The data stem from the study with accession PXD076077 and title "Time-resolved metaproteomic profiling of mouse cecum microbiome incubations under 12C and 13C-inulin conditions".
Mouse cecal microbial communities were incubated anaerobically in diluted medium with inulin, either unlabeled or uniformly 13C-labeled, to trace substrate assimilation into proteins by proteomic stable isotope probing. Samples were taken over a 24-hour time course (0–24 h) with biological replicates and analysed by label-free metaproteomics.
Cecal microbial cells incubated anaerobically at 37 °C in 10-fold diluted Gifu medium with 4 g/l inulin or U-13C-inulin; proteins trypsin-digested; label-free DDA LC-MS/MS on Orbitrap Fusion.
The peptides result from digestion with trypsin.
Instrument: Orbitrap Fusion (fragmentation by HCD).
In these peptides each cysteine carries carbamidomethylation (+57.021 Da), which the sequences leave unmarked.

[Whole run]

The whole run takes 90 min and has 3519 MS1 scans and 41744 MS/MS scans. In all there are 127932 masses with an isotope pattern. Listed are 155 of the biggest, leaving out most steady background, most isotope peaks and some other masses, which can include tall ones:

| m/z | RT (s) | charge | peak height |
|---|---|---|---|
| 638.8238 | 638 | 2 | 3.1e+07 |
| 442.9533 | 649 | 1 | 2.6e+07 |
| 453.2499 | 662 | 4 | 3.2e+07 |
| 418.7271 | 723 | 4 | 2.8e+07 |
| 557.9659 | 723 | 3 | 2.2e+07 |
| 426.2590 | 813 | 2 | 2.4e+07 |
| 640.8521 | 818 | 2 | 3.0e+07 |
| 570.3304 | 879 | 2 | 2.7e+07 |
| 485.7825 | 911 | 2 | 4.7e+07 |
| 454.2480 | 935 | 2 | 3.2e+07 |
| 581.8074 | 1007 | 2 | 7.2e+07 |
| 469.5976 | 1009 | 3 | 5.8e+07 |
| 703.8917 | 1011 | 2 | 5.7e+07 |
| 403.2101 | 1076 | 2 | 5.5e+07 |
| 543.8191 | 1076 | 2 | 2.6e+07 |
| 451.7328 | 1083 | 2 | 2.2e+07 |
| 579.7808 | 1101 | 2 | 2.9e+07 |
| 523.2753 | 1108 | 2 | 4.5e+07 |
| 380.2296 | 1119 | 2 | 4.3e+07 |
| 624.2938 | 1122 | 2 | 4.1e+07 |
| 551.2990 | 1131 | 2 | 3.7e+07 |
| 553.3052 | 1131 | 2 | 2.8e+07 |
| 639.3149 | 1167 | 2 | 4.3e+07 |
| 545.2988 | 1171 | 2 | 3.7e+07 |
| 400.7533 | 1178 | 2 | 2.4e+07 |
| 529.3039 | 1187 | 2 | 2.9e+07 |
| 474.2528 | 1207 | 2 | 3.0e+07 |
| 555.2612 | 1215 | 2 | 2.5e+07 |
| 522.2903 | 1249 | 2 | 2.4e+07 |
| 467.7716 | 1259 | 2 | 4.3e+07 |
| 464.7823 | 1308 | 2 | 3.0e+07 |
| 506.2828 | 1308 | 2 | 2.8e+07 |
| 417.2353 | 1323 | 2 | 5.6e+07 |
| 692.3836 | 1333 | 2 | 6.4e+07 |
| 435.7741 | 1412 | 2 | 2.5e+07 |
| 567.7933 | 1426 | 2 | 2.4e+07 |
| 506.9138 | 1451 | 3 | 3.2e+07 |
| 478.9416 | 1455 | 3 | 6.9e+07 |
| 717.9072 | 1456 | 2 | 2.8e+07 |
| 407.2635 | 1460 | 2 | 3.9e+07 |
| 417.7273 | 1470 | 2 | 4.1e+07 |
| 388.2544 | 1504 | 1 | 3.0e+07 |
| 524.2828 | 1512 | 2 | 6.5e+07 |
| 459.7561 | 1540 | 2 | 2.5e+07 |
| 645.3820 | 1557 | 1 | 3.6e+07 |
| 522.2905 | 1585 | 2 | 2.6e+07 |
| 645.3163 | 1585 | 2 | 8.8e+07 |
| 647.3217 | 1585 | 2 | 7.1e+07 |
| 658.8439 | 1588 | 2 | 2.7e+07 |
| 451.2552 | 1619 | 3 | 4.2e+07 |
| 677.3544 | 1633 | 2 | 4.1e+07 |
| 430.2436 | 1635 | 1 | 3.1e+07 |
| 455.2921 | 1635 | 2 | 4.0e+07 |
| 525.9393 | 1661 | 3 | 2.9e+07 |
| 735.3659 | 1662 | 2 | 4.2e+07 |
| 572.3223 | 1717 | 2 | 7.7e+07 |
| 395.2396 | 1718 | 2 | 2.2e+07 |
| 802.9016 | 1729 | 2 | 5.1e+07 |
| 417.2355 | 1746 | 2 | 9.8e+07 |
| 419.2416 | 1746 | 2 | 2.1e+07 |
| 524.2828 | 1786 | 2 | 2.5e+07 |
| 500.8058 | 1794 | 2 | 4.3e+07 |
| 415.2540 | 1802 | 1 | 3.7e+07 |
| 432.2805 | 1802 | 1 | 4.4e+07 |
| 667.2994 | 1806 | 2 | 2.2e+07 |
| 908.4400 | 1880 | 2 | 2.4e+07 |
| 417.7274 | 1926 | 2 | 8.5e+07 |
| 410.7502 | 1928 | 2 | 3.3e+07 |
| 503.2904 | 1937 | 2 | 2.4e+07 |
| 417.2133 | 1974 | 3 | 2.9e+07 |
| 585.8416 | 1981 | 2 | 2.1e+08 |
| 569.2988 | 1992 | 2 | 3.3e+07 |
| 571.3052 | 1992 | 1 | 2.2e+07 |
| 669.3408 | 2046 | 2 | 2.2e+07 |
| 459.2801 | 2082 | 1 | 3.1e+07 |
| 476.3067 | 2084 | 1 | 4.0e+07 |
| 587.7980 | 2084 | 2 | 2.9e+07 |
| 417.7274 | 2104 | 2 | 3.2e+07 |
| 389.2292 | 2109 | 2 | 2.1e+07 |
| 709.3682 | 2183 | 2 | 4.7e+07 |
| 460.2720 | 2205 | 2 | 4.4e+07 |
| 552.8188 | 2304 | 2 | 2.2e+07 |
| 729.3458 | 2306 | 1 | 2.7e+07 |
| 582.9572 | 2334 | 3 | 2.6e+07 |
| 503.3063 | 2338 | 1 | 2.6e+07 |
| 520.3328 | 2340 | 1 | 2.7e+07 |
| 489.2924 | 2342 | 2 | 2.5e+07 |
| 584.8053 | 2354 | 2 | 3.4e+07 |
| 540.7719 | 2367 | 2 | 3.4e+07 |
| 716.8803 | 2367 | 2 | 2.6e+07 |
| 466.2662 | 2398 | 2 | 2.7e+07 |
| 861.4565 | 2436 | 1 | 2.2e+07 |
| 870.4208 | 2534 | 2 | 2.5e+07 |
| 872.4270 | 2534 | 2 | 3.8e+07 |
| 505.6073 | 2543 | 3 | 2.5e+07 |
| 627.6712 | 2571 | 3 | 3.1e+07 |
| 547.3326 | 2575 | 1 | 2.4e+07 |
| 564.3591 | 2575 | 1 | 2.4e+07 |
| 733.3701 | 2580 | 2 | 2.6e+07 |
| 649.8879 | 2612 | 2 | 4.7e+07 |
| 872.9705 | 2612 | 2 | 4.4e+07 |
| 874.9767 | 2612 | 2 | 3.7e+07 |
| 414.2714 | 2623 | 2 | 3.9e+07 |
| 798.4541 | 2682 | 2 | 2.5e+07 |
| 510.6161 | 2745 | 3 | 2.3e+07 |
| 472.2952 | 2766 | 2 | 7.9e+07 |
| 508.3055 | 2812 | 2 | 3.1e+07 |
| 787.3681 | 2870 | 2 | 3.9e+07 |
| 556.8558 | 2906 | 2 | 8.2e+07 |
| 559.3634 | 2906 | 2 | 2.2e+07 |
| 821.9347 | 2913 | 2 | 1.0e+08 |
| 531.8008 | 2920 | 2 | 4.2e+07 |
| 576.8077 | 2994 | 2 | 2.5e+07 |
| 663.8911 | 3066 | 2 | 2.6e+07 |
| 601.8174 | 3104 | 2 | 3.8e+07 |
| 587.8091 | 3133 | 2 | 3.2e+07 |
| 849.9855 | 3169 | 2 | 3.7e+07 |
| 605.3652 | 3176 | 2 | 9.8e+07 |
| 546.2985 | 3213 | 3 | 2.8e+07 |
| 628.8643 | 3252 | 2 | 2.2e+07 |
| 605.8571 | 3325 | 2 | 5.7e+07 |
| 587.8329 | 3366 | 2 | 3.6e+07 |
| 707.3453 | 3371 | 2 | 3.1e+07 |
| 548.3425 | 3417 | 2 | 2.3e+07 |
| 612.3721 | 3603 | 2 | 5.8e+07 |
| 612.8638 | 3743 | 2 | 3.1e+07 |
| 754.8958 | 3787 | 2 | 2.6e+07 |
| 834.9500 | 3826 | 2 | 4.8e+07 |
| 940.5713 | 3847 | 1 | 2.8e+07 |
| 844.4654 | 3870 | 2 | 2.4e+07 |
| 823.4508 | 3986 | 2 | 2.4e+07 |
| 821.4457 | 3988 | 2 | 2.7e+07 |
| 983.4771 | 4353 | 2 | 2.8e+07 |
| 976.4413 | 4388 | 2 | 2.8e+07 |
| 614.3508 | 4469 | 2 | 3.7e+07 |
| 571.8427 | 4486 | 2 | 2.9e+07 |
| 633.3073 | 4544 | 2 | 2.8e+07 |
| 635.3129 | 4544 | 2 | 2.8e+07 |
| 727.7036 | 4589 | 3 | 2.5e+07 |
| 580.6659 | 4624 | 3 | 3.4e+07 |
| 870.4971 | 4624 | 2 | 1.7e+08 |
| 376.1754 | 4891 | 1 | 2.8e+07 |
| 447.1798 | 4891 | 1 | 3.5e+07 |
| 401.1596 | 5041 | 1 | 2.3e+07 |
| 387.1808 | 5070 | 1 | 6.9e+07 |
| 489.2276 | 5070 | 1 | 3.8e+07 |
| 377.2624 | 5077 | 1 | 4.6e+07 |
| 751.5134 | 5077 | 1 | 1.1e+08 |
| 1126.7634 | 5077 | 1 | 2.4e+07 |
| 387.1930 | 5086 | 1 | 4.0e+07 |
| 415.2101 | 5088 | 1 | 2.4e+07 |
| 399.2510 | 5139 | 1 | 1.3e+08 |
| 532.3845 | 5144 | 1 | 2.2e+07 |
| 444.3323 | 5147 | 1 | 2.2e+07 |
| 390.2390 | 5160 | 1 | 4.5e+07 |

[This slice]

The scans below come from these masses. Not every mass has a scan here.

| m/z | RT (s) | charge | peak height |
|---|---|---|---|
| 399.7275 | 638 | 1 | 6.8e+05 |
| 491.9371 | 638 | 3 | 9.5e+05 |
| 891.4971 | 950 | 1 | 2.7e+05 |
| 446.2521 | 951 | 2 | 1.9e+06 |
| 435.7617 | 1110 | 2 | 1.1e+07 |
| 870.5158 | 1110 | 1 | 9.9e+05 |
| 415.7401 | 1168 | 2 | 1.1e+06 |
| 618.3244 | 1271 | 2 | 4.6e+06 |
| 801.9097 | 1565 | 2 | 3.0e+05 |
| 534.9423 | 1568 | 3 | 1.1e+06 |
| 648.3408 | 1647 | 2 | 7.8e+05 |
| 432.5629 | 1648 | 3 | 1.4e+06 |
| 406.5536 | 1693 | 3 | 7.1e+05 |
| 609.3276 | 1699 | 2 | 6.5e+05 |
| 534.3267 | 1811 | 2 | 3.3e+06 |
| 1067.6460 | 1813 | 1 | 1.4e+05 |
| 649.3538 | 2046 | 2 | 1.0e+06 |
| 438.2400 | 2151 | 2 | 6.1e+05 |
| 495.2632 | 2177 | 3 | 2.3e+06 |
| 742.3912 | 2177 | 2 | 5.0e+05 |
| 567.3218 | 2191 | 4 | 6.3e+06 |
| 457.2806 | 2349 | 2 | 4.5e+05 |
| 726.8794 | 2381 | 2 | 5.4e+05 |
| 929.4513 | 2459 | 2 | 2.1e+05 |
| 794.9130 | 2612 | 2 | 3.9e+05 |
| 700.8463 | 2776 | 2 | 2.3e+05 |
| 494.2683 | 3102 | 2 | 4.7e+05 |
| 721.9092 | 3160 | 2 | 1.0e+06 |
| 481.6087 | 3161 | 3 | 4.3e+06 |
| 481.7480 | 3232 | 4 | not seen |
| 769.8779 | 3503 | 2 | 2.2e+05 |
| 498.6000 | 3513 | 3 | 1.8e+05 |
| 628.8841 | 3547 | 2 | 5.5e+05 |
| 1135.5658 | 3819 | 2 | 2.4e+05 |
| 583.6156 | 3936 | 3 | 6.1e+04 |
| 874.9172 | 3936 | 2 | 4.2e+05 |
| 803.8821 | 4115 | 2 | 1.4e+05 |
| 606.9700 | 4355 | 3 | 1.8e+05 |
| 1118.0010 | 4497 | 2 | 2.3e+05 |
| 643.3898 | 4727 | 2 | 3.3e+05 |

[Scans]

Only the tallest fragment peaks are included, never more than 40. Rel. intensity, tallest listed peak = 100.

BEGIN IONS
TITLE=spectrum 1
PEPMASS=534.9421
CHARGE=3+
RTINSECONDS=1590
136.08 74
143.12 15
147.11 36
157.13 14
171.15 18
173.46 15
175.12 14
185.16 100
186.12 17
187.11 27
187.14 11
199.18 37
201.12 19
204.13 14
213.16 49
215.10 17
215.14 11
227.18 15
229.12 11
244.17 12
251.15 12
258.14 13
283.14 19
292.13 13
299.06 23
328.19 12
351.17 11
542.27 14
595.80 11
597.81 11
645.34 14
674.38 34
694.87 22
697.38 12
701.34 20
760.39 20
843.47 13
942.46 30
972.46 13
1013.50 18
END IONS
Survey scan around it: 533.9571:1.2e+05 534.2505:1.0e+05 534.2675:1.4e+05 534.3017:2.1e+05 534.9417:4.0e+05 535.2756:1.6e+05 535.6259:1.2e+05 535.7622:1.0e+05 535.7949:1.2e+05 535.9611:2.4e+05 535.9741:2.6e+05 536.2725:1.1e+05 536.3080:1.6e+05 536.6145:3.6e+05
Assignments: Y immonium = 136.08, y1 = 147.11, a2 = 185.16, b2 = 213.16, int. YAG = 292.13, b3 = 328.19, y9 = 942.46, y10 = 1013.50
Hits:
1. VIDVYAGSQIESGHK (90%)

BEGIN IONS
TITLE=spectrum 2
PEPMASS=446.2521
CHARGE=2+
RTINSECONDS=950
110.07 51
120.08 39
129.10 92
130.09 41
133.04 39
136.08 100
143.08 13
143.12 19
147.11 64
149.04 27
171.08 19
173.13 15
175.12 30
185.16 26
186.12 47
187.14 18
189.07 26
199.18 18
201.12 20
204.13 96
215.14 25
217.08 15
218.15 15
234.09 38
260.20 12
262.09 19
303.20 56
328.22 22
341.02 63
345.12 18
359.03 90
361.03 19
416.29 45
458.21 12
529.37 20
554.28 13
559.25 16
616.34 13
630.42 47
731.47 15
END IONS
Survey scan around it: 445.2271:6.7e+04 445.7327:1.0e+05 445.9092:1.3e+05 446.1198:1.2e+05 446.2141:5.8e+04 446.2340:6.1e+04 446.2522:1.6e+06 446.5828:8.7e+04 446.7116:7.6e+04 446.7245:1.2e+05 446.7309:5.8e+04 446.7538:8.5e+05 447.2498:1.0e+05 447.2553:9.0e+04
Assignments: y1-18 = 129.10, y1-17 = 130.09, a1 = 133.04, y1 = 147.11, y2-18 = 186.12, y2 = 204.13, a2 = 234.09, b2 = 262.09, y3 = 303.20, int. TIL = 328.22, b3-18 = 345.12, y4 = 416.29, b4-18 = 458.21, y5 = 529.37, y6 = 630.42, y7 = 731.47
Hits:
1. CTTILVGK (99%)

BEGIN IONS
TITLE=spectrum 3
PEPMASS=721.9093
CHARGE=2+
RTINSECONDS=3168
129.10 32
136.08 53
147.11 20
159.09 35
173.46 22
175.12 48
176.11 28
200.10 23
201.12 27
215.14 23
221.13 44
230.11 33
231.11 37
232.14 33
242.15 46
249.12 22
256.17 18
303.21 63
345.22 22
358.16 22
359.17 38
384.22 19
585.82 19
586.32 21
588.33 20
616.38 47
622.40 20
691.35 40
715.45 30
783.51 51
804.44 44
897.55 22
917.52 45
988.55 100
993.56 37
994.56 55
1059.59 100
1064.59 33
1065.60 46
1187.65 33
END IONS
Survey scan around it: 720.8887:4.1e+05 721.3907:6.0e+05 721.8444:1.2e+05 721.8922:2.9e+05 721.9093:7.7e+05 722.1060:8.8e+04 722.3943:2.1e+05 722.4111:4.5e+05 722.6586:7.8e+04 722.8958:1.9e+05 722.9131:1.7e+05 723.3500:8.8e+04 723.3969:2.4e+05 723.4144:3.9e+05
Assignments: W immonium = 159.09, y1 = 175.12, b3 = 256.17, y2 = 303.21, b4 = 384.22, y10-17^2 = 585.82, y10-17^2 iso1 = 586.32, y5 = 691.35, y6 = 804.44, y7 = 917.52, y8 = 988.55, y9 = 1059.59, y10 = 1187.65
Hits:
1. AALQAALLSWDKR (99%)

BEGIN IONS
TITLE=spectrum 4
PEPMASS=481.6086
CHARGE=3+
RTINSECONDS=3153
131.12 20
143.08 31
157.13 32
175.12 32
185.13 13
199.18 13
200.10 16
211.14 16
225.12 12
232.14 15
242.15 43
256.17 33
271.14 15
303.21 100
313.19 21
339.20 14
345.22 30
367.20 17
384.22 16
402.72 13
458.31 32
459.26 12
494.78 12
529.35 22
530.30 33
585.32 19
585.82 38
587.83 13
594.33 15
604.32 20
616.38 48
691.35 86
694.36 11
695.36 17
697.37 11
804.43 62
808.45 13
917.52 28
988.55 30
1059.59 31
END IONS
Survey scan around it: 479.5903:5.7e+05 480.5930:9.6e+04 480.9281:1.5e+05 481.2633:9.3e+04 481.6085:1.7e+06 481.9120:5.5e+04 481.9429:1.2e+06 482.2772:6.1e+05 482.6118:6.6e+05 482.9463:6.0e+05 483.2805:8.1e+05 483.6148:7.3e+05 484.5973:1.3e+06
The same neutral mass as scan 3, in a different charge state and at about the same time. Shared peaks include scan 3's b4, y1, y2, y5, y6, y7, y8 and y9.
Assignments: b2 = 143.08, int. AL-28 = 157.13, y1 = 175.12, int. AL = 185.13, int. QA = 200.10, int. LQ = 242.15, b3 = 256.17, int. QAA = 271.14, y2 = 303.21, int. ALQ = 313.19, b4-17 = 367.20, b4 = 384.22, y6^2 = 402.72, y7^2 = 459.26, y8^2 = 494.78, y9^2 = 530.30, y10-18^2 = 585.32, y10-17^2 = 585.82, y10^2 = 594.33, y4 = 604.32, y5 = 691.35, y6 = 804.43, y7 = 917.52, y8 = 988.55, y9 = 1059.59
Hits:
1. AALQAALLSWDKR (99%)

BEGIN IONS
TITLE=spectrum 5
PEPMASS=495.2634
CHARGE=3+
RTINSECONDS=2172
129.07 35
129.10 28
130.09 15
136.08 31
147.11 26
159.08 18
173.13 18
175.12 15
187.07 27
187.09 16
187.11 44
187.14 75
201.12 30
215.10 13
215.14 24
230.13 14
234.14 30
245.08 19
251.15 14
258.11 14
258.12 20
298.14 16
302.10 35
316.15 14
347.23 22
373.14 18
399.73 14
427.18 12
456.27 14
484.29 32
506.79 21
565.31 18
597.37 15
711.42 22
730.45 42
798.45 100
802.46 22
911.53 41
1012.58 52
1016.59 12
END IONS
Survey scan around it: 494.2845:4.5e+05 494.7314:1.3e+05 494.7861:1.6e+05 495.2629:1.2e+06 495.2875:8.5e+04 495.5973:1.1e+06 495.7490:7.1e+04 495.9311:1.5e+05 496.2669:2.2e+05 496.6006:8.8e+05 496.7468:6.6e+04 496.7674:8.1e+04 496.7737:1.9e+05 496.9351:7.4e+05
Assignments: b2 = 129.07, y1-18 = 129.10, y1-17 = 130.09, y1 = 147.11, int. GE-28 = 159.08, int. VT-28 = 173.13, int. GE = 187.07, int. DV-28 = 187.11, int. TL-28 = 187.14, int. VT = 201.12, int. DV = 215.10, int. TL = 215.14, y2 = 234.14, int. ED = 245.08, int. LH = 251.15, b3 = 258.11, int. DVT-18 = 298.14, int. GED = 302.10, int. DVT = 316.15, y3 = 347.23, b4 = 373.14, y7^2 = 399.73, y8^2 = 456.27, y4 = 484.29, y9^2 = 506.79, y5 = 597.37, y6 = 711.42, y7 = 798.45, y8 = 911.53, y9 = 1012.58
Hits:
1. AGEDVTLSNLHLSK (99%)

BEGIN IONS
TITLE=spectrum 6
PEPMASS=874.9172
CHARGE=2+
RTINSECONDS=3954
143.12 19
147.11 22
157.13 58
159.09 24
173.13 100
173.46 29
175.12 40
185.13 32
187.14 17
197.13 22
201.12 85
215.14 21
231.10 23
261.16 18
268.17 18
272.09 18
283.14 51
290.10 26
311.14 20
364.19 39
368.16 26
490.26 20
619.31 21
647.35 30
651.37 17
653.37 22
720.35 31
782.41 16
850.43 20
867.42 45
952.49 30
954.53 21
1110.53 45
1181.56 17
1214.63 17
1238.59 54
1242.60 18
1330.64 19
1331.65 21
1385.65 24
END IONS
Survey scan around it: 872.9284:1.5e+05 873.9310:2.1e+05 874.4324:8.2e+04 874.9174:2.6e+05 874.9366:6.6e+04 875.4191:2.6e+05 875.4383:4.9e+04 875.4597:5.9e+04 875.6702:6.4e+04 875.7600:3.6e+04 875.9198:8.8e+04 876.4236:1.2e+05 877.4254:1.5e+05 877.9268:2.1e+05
Assignments: y1 = 147.11, W immonium = 159.09, a2 = 173.13, b2 = 201.12, int. TE = 231.10, y2 = 261.16, int. YF-28 = 283.14, int. YF = 311.14, b3 = 364.19, int. YFG = 368.16, y4 = 490.26, y5 = 619.31, y6 = 720.35, y7 = 867.42, y9 = 1110.53, y10 = 1181.56, y11 = 1238.59, y12 = 1385.65
Hits:
1. TVYFGAGWFTETQNK (99%)

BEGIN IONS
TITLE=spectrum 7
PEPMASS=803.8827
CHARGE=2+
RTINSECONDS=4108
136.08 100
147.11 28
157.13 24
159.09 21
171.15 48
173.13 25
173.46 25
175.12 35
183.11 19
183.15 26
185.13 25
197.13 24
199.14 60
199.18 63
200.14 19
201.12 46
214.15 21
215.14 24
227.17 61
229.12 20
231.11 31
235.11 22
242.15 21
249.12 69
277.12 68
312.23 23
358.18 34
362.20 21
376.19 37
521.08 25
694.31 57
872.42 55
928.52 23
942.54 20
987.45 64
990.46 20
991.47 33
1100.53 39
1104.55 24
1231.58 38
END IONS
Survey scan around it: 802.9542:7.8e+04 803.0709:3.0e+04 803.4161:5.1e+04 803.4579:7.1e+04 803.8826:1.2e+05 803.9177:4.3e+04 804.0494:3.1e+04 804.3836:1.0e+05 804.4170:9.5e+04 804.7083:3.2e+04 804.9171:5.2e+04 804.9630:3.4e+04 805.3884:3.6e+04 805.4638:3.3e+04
Assignments: Y immonium = 136.08, y1 = 175.12, a2 = 249.12, b2 = 277.12, b3-18 = 358.18, b3 = 376.19, y8 = 872.42, y9 = 987.45, y10 = 1100.53, y11 = 1231.58
Hits:
1. EFVMLDGYSFAATR (90%)

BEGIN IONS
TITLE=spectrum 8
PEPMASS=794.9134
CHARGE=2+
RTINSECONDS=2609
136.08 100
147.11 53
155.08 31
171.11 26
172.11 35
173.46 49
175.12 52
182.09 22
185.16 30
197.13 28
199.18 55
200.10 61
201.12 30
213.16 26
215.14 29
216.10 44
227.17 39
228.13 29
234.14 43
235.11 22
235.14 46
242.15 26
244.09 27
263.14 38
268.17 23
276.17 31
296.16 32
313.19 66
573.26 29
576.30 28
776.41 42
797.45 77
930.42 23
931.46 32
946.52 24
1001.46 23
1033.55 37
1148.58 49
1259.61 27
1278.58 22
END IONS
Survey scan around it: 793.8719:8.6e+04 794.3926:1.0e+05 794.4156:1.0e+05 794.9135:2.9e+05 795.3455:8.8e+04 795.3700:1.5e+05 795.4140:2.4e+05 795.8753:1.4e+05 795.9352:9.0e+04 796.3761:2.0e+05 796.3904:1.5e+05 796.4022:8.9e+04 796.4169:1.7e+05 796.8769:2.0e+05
Assignments: y1 = 147.11, a2 = 172.11, b2-18 = 182.09, b2 = 200.10, y2 = 234.14, b3-17 = 296.16, b3 = 313.19, y5 = 576.30, y7 = 776.41, y9 = 946.52, y10 = 1033.55, y11 = 1148.58, y12-17 = 1259.61
Hits:
1. QALQDSGLSINDISK (99%)

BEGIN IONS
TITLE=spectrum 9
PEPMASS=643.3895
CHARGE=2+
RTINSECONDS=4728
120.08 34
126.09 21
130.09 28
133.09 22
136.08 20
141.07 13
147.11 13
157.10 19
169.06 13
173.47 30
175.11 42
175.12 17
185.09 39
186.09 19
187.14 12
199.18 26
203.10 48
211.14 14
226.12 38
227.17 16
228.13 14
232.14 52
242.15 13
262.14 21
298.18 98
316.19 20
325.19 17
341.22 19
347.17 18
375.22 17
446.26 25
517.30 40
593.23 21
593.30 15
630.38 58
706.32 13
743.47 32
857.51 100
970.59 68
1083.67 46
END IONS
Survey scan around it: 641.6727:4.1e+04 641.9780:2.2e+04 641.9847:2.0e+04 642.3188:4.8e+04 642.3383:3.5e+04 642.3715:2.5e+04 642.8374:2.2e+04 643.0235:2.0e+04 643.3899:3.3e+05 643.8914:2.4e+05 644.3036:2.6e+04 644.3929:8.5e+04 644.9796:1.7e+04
Assignments: y1-17 = 130.09, y1 = 147.11, a2 = 175.11, b2-18 = 185.09, int. LL-28 = 199.18, b2 = 203.10, int. LL = 227.17, int. LN = 228.13, y2 = 262.14, b3-18 = 298.18, b3 = 316.19, int. LLN = 341.22, y3 = 375.22, y4 = 446.26, y5 = 517.30, y6 = 630.38, y7 = 743.47, y8 = 857.51, y9 = 970.59, y10 = 1083.67
Hits:
1. TTLLNILAALDK (50%)
2. TTLLNIIAALDK (50%)

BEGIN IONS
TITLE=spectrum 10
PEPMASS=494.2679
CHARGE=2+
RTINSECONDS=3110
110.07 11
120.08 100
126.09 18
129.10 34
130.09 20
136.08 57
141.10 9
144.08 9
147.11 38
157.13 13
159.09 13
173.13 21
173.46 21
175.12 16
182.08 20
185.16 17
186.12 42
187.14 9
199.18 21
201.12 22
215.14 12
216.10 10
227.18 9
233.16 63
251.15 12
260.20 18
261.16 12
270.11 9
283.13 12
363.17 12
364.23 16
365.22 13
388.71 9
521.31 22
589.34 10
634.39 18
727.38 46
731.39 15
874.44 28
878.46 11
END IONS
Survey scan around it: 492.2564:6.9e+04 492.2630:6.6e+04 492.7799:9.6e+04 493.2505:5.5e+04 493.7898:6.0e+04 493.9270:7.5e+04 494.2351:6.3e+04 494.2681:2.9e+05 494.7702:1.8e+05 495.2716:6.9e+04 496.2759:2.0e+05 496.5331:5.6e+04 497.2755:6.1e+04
Assignments: F immonium = 120.08, y1-18 = 129.10, y1-17 = 130.09, y1 = 147.11, y2-17 = 201.12, a2 = 233.16, b2 = 261.16, int. FTN = 363.17, y3 = 365.22, y6 = 727.38, y7 = 874.44
Hits:
1. IFTNFFAK (75%)

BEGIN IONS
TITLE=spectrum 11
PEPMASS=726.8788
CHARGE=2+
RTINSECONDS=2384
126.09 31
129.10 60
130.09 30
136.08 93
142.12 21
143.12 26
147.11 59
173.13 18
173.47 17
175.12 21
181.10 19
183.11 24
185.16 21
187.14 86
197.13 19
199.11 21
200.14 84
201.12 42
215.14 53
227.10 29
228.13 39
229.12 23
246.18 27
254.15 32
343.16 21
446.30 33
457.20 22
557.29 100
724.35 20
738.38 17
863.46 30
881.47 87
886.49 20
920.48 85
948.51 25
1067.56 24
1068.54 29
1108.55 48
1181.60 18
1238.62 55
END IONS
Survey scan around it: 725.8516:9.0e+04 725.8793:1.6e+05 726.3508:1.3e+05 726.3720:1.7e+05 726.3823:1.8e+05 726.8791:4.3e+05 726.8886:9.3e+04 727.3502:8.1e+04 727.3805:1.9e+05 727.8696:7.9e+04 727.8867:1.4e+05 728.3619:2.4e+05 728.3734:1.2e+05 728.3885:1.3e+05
Assignments: y1-18 = 129.10, y1-17 = 130.09, y1 = 147.11, a2 = 187.14, b2-18 = 197.13, b2 = 215.14, y2 = 246.18, b3-18 = 254.15, y4 = 446.30, y8 = 863.46, y9 = 920.48, y10 = 1067.56, y12 = 1181.60, y13 = 1238.62
Hits:
1. ITGGGFGGCTVSIVK (99%)

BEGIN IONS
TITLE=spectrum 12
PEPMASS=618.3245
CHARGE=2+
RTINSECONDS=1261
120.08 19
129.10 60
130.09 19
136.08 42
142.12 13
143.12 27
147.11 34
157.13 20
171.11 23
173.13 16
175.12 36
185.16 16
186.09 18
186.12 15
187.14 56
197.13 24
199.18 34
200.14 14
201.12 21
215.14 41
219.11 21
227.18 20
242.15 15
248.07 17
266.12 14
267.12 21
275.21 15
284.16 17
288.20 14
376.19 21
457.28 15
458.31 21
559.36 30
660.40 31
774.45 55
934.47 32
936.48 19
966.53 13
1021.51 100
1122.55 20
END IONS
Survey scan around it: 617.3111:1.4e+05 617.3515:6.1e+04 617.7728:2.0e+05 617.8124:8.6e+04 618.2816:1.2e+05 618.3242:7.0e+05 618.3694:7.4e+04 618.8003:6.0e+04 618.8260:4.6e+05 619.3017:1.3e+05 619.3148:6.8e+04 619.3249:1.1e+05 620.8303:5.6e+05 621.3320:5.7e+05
Assignments: int. GL-28 = 143.12, int. GL = 171.11, y1 = 175.12, a2 = 187.14, b2-18 = 197.13, int. LI-28 = 199.18, b2 = 215.14, int. LI = 227.18, int. SC = 248.07, b3-18 = 284.16, y2 = 288.20, y4 = 458.31, y5 = 559.36, y6 = 660.40, y7 = 774.45, y8 = 934.47, y9 = 1021.51, y10 = 1122.55
Hits:
1. LTSCNTTGLIR (99%)

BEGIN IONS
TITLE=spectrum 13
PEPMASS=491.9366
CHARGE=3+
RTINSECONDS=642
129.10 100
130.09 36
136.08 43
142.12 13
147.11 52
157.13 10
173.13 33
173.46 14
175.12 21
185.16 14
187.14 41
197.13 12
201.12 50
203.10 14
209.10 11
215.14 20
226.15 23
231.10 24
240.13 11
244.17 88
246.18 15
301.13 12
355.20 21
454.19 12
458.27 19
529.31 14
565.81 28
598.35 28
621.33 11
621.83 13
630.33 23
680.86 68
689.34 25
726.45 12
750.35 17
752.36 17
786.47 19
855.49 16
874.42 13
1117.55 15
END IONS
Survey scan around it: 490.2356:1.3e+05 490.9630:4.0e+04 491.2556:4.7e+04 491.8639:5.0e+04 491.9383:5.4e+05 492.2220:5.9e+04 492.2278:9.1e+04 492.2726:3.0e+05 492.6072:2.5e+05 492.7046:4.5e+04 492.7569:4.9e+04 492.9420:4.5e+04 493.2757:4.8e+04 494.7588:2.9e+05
Assignments: y1-18 = 129.10, y1-17 = 130.09, y1 = 147.11, a2 = 187.14, b2-18 = 197.13, int. TE-28 = 203.10, b2 = 215.14, y2-18 = 226.15, int. TE = 231.10, y2 = 244.17, y3-18 = 355.20, y9^2 = 565.81, y5 = 598.35, y10-18^2 = 621.33, y10-18^2 iso1 = 621.83, y10^2 = 630.33, y11^2 = 680.86, y6 = 726.45, y7 = 855.49
Hits:
1. ITEFQEKPKEPK (99%)

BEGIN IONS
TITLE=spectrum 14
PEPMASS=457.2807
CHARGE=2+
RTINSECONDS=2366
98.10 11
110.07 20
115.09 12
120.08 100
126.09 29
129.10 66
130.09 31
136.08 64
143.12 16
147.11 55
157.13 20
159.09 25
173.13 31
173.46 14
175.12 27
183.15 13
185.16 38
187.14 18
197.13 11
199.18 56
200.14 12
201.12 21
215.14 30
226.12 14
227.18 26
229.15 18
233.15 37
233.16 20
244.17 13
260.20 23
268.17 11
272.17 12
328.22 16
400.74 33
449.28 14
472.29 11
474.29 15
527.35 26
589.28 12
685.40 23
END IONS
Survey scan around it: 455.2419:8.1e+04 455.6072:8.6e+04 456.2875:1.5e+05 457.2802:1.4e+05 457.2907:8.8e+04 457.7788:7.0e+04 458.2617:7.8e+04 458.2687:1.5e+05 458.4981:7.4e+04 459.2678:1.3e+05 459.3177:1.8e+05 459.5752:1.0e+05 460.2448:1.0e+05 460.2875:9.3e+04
Assignments: y1-18 = 129.10, y1-17 = 130.09, y1 = 147.11, a2 = 183.15, y2-18 = 200.14, y2-17 = 201.12, y7^2 = 400.74
Hits:
1. LPQILMAK (90%)

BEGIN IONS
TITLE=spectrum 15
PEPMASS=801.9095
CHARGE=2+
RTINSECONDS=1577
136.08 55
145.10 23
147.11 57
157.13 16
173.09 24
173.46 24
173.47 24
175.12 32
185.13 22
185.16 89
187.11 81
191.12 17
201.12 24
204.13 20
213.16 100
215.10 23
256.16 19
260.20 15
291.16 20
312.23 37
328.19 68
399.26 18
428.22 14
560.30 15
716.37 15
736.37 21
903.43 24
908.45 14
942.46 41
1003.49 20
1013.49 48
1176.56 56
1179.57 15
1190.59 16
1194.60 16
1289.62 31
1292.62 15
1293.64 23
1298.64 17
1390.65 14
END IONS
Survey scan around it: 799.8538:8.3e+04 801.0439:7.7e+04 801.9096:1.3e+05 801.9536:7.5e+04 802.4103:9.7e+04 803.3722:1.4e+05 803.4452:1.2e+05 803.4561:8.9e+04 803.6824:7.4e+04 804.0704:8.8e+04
Same neutral mass as scan 1, in a different charge state and at about the same time. Recurring here: scan 1's b2, b3, y1, y9 and y10.
Assignments: Y immonium = 136.08, y1 = 147.11, a2 = 185.16, int. DV-28 = 187.11, b2 = 213.16, int. DV = 215.10, b3 = 328.19, y4 = 428.22, y9 = 942.46, y10 = 1013.49, y11 = 1176.56, y13 = 1390.65
Hits:
1. VIDVYAGSQIESGHK (99%)

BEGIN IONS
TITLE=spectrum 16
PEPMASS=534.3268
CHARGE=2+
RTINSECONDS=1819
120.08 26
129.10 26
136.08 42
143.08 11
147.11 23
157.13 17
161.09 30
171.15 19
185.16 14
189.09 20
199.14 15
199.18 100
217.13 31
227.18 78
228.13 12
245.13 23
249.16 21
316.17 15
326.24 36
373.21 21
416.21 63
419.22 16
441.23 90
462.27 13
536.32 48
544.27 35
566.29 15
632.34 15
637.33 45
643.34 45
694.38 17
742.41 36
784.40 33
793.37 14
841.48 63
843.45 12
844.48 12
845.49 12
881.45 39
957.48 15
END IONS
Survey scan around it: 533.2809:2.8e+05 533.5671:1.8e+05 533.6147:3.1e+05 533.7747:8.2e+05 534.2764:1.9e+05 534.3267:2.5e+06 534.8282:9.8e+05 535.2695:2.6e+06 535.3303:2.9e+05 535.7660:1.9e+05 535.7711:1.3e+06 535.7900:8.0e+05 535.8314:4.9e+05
Assignments: y1-18 = 129.10, y1 = 147.11, a2 = 199.18, b2 = 227.18, int. VGA = 228.13, b3 = 326.24, y4 = 416.21, y6 = 544.27, y7 = 643.34, y8 = 742.41, y9 = 841.48
Hits:
1. IIVVVGAPGDK (99%)
Probably mixed in: TSPFAFTGNK/2 at m/z 535.27, with b2 = 189.09, y4 = 419.22, y5 = 566.29, y6 = 637.33, y7 = 784.40, y8 = 881.45

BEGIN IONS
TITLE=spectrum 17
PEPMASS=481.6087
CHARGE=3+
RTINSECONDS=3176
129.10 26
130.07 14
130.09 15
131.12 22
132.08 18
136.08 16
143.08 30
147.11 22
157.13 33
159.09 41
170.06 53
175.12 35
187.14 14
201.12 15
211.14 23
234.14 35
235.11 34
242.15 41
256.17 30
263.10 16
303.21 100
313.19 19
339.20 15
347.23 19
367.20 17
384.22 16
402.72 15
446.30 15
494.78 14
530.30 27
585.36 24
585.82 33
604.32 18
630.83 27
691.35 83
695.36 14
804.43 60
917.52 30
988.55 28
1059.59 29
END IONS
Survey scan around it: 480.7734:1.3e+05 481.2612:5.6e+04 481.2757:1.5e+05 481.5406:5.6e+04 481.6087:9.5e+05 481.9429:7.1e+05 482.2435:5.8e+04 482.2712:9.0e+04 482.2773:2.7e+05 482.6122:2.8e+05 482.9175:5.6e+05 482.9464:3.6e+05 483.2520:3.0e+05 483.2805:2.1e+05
The same neutral mass as scan 3, at another charge and at about the same time. Recurring here: scan 3's b4, y1, y2, y5, y6, y7, y8 and y9.
Assignments: b2 = 143.08, W immonium = 159.09, y1 = 175.12, int. LS = 201.12, int. LQ = 242.15, b3 = 256.17, y2 = 303.21, int. ALQ = 313.19, b4-17 = 367.20, b4 = 384.22, y6^2 = 402.72, y8^2 = 494.78, y9^2 = 530.30, y10-17^2 = 585.82, y4 = 604.32, y5 = 691.35, y6 = 804.43, y7 = 917.52, y8 = 988.55, y9 = 1059.59
Hits:
1. AALQAALLSWDKR (99%)

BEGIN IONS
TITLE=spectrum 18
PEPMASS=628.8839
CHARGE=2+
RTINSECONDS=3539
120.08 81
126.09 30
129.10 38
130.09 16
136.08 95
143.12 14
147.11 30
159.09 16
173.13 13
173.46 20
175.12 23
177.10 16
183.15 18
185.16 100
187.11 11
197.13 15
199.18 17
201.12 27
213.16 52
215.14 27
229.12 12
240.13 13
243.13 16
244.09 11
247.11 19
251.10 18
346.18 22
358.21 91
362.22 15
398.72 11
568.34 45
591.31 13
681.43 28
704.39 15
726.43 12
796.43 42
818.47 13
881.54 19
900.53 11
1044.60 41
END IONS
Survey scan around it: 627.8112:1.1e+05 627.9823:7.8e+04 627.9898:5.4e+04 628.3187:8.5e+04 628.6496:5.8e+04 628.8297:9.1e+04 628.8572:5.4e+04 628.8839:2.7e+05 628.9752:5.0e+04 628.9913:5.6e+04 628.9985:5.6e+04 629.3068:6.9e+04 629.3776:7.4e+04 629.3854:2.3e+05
Assignments: y1-18 = 129.10, y1-17 = 130.09, Y immonium = 136.08, y1 = 147.11, int. SI-28 = 173.13, a2 = 185.16, int. SI = 201.12, b2 = 213.16, int. YS = 251.10, y3 = 358.21, y5 = 568.34, y6 = 681.43, y8 = 881.54, y9 = 1044.60
Hits:
1. LVYSILPIPNK (50%)
2. LVYSLLPIPNK (50%)

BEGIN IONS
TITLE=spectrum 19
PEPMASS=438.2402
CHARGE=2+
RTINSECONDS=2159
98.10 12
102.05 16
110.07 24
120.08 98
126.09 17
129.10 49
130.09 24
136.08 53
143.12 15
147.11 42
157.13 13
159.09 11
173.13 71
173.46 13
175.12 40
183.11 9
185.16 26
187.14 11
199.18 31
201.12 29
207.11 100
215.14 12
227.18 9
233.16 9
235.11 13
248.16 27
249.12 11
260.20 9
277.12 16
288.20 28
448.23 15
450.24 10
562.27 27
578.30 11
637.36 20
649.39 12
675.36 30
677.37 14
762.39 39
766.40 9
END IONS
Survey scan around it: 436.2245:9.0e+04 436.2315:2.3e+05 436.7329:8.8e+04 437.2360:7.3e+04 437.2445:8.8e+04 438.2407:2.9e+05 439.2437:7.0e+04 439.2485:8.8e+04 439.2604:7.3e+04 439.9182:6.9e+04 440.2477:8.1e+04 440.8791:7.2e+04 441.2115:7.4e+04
Assignments: W immonium = 159.09, a2 = 173.13, y1 = 175.12, b2-18 = 183.11, b2 = 201.12, y3 = 448.23, y4 = 562.27, y5 = 675.36, y6 = 762.39
Hits:
1. LSLNWSR (90%)

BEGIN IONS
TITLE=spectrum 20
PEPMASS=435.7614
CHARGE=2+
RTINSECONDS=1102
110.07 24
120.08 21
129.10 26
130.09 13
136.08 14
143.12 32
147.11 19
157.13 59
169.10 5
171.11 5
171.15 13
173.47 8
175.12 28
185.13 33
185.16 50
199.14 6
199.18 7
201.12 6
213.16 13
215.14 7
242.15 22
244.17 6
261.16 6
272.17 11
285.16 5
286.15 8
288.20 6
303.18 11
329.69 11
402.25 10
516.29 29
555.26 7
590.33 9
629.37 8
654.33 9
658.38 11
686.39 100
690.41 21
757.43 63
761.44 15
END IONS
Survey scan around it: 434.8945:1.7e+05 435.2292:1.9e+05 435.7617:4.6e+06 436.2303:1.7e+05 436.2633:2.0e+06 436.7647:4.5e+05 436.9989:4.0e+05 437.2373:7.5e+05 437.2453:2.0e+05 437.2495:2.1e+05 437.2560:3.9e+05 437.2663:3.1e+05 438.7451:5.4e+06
Assignments: int. GL-28 = 143.12, a2 = 157.13, int. GL = 171.11, y1 = 175.12, b2 = 185.13, b3 = 242.15, int. GLN = 285.16, y2-17 = 286.15, y2 = 303.18, y3 = 402.25, y4 = 516.29, y5 = 629.37, y6 = 686.39, y7 = 757.43
Hits:
1. IAGLNVQR (99%)

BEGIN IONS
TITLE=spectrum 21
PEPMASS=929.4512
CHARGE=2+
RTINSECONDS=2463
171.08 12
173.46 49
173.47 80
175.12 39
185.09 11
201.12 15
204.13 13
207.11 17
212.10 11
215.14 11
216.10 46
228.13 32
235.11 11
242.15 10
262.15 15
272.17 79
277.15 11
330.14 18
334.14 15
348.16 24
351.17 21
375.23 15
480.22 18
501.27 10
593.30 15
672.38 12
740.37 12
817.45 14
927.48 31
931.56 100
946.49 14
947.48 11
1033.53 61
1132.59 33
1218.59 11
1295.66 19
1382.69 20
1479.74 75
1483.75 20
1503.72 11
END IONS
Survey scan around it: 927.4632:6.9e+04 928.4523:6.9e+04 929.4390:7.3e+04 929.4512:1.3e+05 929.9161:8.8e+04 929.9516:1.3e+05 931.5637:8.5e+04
Assignments: y1 = 175.12, b3 = 216.10, y2 = 262.15, int. YPS-18 = 330.14, int. YPS = 348.16, y3 = 375.23, y13^2 = 740.37, y7 = 817.45, y8 = 946.49, y9 = 1033.53, y10 = 1132.59, y11 = 1295.66, y12 = 1382.69, y13 = 1479.74
Hits:
1. SGAYPSYVSENQSIISR (99%)

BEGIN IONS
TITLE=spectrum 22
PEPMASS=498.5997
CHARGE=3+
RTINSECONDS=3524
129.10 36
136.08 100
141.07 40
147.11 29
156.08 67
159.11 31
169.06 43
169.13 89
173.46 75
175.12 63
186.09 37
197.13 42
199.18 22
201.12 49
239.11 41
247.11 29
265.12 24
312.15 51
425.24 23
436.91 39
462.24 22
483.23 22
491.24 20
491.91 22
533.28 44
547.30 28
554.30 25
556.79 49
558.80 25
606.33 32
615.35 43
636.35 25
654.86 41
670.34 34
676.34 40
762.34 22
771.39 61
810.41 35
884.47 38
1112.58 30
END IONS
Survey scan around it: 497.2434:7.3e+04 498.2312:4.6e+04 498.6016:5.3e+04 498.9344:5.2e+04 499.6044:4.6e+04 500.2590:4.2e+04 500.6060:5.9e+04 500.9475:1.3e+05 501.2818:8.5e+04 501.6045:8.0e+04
Assignments: b2-17 = 169.06, y1 = 175.12, b2 = 186.09, int. PVD = 312.15, int. PVDI = 425.24, y11^3 = 436.91, y3 = 462.24, y4 = 533.28, y9^2 = 556.79, y10^2 = 606.33, y11^2 = 654.86, y5 = 670.34, y6 = 771.39, y7 = 884.47, y9 = 1112.58
Hits:
1. ANPVDILTHATWR (99%)

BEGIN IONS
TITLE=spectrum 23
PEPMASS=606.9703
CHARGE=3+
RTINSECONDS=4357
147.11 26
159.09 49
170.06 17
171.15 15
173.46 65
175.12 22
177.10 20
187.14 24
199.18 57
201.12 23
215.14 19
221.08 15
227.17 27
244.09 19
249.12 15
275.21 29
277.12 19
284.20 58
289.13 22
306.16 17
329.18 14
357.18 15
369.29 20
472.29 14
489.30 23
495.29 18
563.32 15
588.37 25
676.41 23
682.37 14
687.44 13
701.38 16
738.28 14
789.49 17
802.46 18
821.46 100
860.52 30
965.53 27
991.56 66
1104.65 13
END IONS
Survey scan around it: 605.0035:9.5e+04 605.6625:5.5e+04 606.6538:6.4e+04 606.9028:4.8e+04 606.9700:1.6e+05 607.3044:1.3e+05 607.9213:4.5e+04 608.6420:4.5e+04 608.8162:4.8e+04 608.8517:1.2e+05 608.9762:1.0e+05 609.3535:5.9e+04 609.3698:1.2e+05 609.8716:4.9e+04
Assignments: y1 = 147.11, W immonium = 159.09, y2 = 275.21, a2 = 306.16, y4 = 489.30, y5 = 588.37, y6 = 687.44, y7 = 802.46, y8 = 965.53
Hits:
1. WFEEYVYDVVVDKK (99%)

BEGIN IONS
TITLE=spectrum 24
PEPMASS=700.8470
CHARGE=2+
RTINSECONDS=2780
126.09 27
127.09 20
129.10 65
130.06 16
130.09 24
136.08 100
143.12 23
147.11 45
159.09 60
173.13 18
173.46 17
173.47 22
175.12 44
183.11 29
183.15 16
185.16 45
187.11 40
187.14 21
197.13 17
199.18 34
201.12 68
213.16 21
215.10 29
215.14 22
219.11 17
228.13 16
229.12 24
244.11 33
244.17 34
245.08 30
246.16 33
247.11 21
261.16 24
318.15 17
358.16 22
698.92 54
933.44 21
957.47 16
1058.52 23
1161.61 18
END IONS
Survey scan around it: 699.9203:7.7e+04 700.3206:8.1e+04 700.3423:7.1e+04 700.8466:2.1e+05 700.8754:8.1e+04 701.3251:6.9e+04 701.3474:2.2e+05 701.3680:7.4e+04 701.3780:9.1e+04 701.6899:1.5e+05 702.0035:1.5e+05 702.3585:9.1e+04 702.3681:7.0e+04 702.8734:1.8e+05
Assignments: y1-18 = 129.10, y1-17 = 130.09, Y immonium = 136.08, y1 = 147.11, W immonium = 159.09, b2 = 244.11, y2 = 244.17, y8 = 957.47, y9 = 1058.52
Hits:
1. WGVTTSQSYFPK (90%)

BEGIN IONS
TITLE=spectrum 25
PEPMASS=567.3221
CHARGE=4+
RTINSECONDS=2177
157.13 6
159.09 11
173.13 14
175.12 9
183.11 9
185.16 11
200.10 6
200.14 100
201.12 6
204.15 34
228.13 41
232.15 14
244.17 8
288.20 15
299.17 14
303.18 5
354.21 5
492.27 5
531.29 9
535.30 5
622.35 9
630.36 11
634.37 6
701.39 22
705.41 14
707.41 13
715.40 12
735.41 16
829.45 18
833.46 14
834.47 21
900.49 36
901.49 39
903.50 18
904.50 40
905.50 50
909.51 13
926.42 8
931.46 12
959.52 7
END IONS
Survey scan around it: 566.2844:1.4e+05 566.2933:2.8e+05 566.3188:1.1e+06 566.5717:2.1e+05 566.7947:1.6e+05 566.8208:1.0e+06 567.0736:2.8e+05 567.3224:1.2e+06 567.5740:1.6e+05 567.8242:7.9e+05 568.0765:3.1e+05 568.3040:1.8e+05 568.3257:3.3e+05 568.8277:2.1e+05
Assignments: W immonium = 159.09, y2 = 244.17, y9-18^2 = 535.30, y11^2 = 622.35, b13^2 = 701.39, a7 = 707.41, y12^2 = 715.40, b7 = 735.41, b8 = 834.47, y8 = 959.52
Hits:
1. IQHSLGVVWGVKPM(+15.99)LTEKPK via the M+3 peak (70%)

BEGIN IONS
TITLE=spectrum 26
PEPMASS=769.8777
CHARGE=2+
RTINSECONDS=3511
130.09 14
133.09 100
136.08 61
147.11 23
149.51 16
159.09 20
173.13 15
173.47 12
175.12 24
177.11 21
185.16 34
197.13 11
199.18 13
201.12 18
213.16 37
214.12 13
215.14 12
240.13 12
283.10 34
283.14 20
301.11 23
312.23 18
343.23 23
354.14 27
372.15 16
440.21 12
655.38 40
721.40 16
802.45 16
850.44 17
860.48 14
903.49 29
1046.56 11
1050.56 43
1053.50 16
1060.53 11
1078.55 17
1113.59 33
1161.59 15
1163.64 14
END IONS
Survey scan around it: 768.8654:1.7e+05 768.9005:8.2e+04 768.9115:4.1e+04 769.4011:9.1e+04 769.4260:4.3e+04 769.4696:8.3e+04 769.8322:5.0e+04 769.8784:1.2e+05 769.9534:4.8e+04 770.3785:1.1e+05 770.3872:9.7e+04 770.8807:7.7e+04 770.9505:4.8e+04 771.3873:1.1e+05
Assignments: Y immonium = 136.08, y1 = 175.12, a2 = 283.14, y7 = 721.40, y8 = 850.44, y10-18 = 1060.53, y10 = 1078.55, y11-64 = 1161.59
Hits:
1. FYM(+15.99)DLEFGTAGLR via the M+3 peak (60%)

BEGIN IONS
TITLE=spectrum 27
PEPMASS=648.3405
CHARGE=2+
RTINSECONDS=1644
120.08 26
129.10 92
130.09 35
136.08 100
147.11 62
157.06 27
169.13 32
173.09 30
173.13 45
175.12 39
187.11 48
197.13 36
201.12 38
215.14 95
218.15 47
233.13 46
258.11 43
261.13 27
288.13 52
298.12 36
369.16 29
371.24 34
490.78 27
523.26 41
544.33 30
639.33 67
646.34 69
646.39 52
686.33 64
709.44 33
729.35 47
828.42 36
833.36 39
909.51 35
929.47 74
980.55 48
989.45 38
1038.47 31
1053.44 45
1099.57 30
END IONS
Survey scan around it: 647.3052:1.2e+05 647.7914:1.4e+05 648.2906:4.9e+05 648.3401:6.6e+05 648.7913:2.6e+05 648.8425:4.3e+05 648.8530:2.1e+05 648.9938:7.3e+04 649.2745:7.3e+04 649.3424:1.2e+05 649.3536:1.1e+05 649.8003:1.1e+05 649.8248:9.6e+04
Assignments: y1-18 = 129.10, y1-17 = 130.09, y1 = 147.11, y2-17 = 201.12, y2 = 218.15, a2 = 288.13, b2-18 = 298.12, b3-18 = 369.16, y10^2 = 490.78, precursor-18^2 = 639.33, y7 = 709.44, y9 = 909.51, y10 = 980.55
Hits:
1. EWAAEHVVGVAK (90%)
Probably mixed in: EIGYM(+15.99)YGQYR/2 at m/z 648.29, with y1 = 175.12, y4 = 523.26, y5 = 686.33, y6 = 833.36, y8 = 1053.44

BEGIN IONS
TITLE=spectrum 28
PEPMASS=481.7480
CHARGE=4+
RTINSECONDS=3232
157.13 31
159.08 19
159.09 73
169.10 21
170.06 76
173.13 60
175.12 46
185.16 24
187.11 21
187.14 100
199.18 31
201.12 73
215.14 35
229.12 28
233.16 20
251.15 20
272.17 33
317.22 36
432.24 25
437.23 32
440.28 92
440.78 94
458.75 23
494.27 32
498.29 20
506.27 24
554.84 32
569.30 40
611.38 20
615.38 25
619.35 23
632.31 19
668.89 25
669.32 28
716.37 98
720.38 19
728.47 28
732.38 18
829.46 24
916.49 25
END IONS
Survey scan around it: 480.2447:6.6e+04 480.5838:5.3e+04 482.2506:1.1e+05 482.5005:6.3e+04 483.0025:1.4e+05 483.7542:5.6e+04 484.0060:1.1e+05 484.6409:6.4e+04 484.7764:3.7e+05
Assignments: W immonium = 159.09, a2 = 272.17, y3 = 317.22, y4 = 432.24, b3 = 437.23, y8^2 = 458.75, y9^2 = 494.27, y5 = 569.30, y6 = 716.37, y7 = 829.46, y8 = 916.49
Hits:
1. WIHVDNTAASIFHDGIK (99%)

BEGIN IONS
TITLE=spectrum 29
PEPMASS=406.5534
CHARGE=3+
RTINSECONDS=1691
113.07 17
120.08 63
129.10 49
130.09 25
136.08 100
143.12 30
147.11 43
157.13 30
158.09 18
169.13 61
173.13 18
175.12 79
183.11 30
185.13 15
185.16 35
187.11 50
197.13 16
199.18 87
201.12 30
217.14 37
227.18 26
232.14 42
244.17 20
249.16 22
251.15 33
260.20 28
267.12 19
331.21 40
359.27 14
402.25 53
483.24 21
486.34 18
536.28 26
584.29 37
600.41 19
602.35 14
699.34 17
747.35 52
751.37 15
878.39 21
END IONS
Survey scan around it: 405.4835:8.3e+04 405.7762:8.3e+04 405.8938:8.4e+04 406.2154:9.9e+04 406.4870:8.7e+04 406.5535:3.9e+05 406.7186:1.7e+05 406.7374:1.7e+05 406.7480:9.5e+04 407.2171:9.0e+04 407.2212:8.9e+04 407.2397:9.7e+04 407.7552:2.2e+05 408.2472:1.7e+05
Assignments: Y immonium = 136.08, y1-17 = 158.09, y1 = 175.12, a2 = 199.18, b2 = 227.18, y4 = 483.24, y5 = 584.29, y6 = 747.35, y7 = 878.39
Hits:
1. LLLMYTGNHR (99%)

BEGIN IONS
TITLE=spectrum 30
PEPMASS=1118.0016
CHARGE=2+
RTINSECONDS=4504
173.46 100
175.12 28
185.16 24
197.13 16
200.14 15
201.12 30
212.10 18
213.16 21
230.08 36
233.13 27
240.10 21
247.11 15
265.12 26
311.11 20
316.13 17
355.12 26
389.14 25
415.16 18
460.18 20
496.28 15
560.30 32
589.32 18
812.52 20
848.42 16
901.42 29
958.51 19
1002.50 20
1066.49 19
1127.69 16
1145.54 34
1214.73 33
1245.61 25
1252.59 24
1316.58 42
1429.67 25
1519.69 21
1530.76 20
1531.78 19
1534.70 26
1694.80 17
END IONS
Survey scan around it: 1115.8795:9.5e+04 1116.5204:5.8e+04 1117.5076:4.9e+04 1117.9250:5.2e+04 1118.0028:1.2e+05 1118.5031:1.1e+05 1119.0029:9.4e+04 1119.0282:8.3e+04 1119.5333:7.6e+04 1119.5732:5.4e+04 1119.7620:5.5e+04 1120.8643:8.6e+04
Assignments: y2-18 = 200.14, y2-17 = 201.12, int. GGD = 230.08, a2 = 265.12, b4-18 = 389.14, b5-18 = 460.18, y5 = 589.32, y7 = 848.42, y9-64 = 1002.50, y9 = 1066.49, y11-64 = 1252.59, y11 = 1316.58, y12 = 1429.67
Hits:
1. EYGGAGGDVLSYAM(+15.99)CVEELAK (90%)

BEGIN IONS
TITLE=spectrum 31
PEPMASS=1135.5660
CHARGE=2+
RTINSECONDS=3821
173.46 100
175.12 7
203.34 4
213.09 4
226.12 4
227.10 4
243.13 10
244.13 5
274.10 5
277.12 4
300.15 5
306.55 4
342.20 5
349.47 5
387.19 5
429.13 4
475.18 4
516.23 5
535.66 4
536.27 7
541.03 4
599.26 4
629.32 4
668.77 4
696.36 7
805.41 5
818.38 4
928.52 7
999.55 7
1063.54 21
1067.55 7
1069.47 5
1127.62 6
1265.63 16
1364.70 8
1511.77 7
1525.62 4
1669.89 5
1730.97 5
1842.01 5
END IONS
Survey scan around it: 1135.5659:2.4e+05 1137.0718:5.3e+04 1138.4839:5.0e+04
Assignments: b2 = 243.13, int. TGD = 274.10, int. TTP = 300.15, int. TGDL = 387.19, b5 = 516.23, b6 = 629.32, y6 = 696.36, y10 = 1063.54, y12 = 1265.63, y13 = 1364.70, y14 = 1511.77
Hits:
1. LETGDLEFVTTPGNVGTYEVK via the M+1 peak (90%)

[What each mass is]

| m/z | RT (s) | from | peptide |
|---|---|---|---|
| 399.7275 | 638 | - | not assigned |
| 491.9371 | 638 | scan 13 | ITEFQEKPKEPK |
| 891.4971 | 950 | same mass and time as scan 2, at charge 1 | CTTILVGK |
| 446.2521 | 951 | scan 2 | CTTILVGK |
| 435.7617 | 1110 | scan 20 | IAGLNVQR |
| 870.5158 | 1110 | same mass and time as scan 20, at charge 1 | IAGLNVQR |
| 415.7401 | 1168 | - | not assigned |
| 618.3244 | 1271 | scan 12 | LTSCNTTGLIR |
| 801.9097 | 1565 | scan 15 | VIDVYAGSQIESGHK |
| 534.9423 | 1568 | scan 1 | VIDVYAGSQIESGHK |
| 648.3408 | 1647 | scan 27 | EWAAEHVVGVAK |
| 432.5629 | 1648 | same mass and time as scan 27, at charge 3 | EWAAEHVVGVAK |
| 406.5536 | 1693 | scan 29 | LLLMYTGNHR |
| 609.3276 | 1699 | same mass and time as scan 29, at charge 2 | LLLMYTGNHR |
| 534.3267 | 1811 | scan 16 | IIVVVGAPGDK |
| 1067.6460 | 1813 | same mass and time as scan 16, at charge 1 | IIVVVGAPGDK |
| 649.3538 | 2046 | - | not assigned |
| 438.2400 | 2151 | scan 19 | LSLNWSR |
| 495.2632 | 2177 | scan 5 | AGEDVTLSNLHLSK |
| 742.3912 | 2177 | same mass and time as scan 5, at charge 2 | AGEDVTLSNLHLSK |
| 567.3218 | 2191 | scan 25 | IQHSLGVVWGVKPM(+15.99)LTEKPK via the M+3 peak (uncertain) |
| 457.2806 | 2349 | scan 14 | LPQILMAK |
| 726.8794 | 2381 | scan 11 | ITGGGFGGCTVSIVK |
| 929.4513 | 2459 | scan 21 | SGAYPSYVSENQSIISR |
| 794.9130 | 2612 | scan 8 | QALQDSGLSINDISK |
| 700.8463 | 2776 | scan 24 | WGVTTSQSYFPK |
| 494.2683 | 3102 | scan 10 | IFTNFFAK (uncertain) |
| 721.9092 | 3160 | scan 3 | AALQAALLSWDKR |
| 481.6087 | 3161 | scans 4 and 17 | AALQAALLSWDKR |
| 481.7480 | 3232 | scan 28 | WIHVDNTAASIFHDGIK |
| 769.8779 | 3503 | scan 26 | FYM(+15.99)DLEFGTAGLR via the M+3 peak (uncertain) |
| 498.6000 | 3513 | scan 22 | ANPVDILTHATWR |
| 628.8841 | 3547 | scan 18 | LVYSILPIPNK (I or L uncertain) |
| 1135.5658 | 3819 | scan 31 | LETGDLEFVTTPGNVGTYEVK via the M+1 peak |
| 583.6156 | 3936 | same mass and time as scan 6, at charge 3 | TVYFGAGWFTETQNK |
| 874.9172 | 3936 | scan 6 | TVYFGAGWFTETQNK |
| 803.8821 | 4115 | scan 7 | EFVMLDGYSFAATR |
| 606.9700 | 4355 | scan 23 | WFEEYVYDVVVDKK |
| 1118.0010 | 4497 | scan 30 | EYGGAGGDVLSYAM(+15.99)CVEELAK |
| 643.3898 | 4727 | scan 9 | TTLLNILAALDK (I or L uncertain) |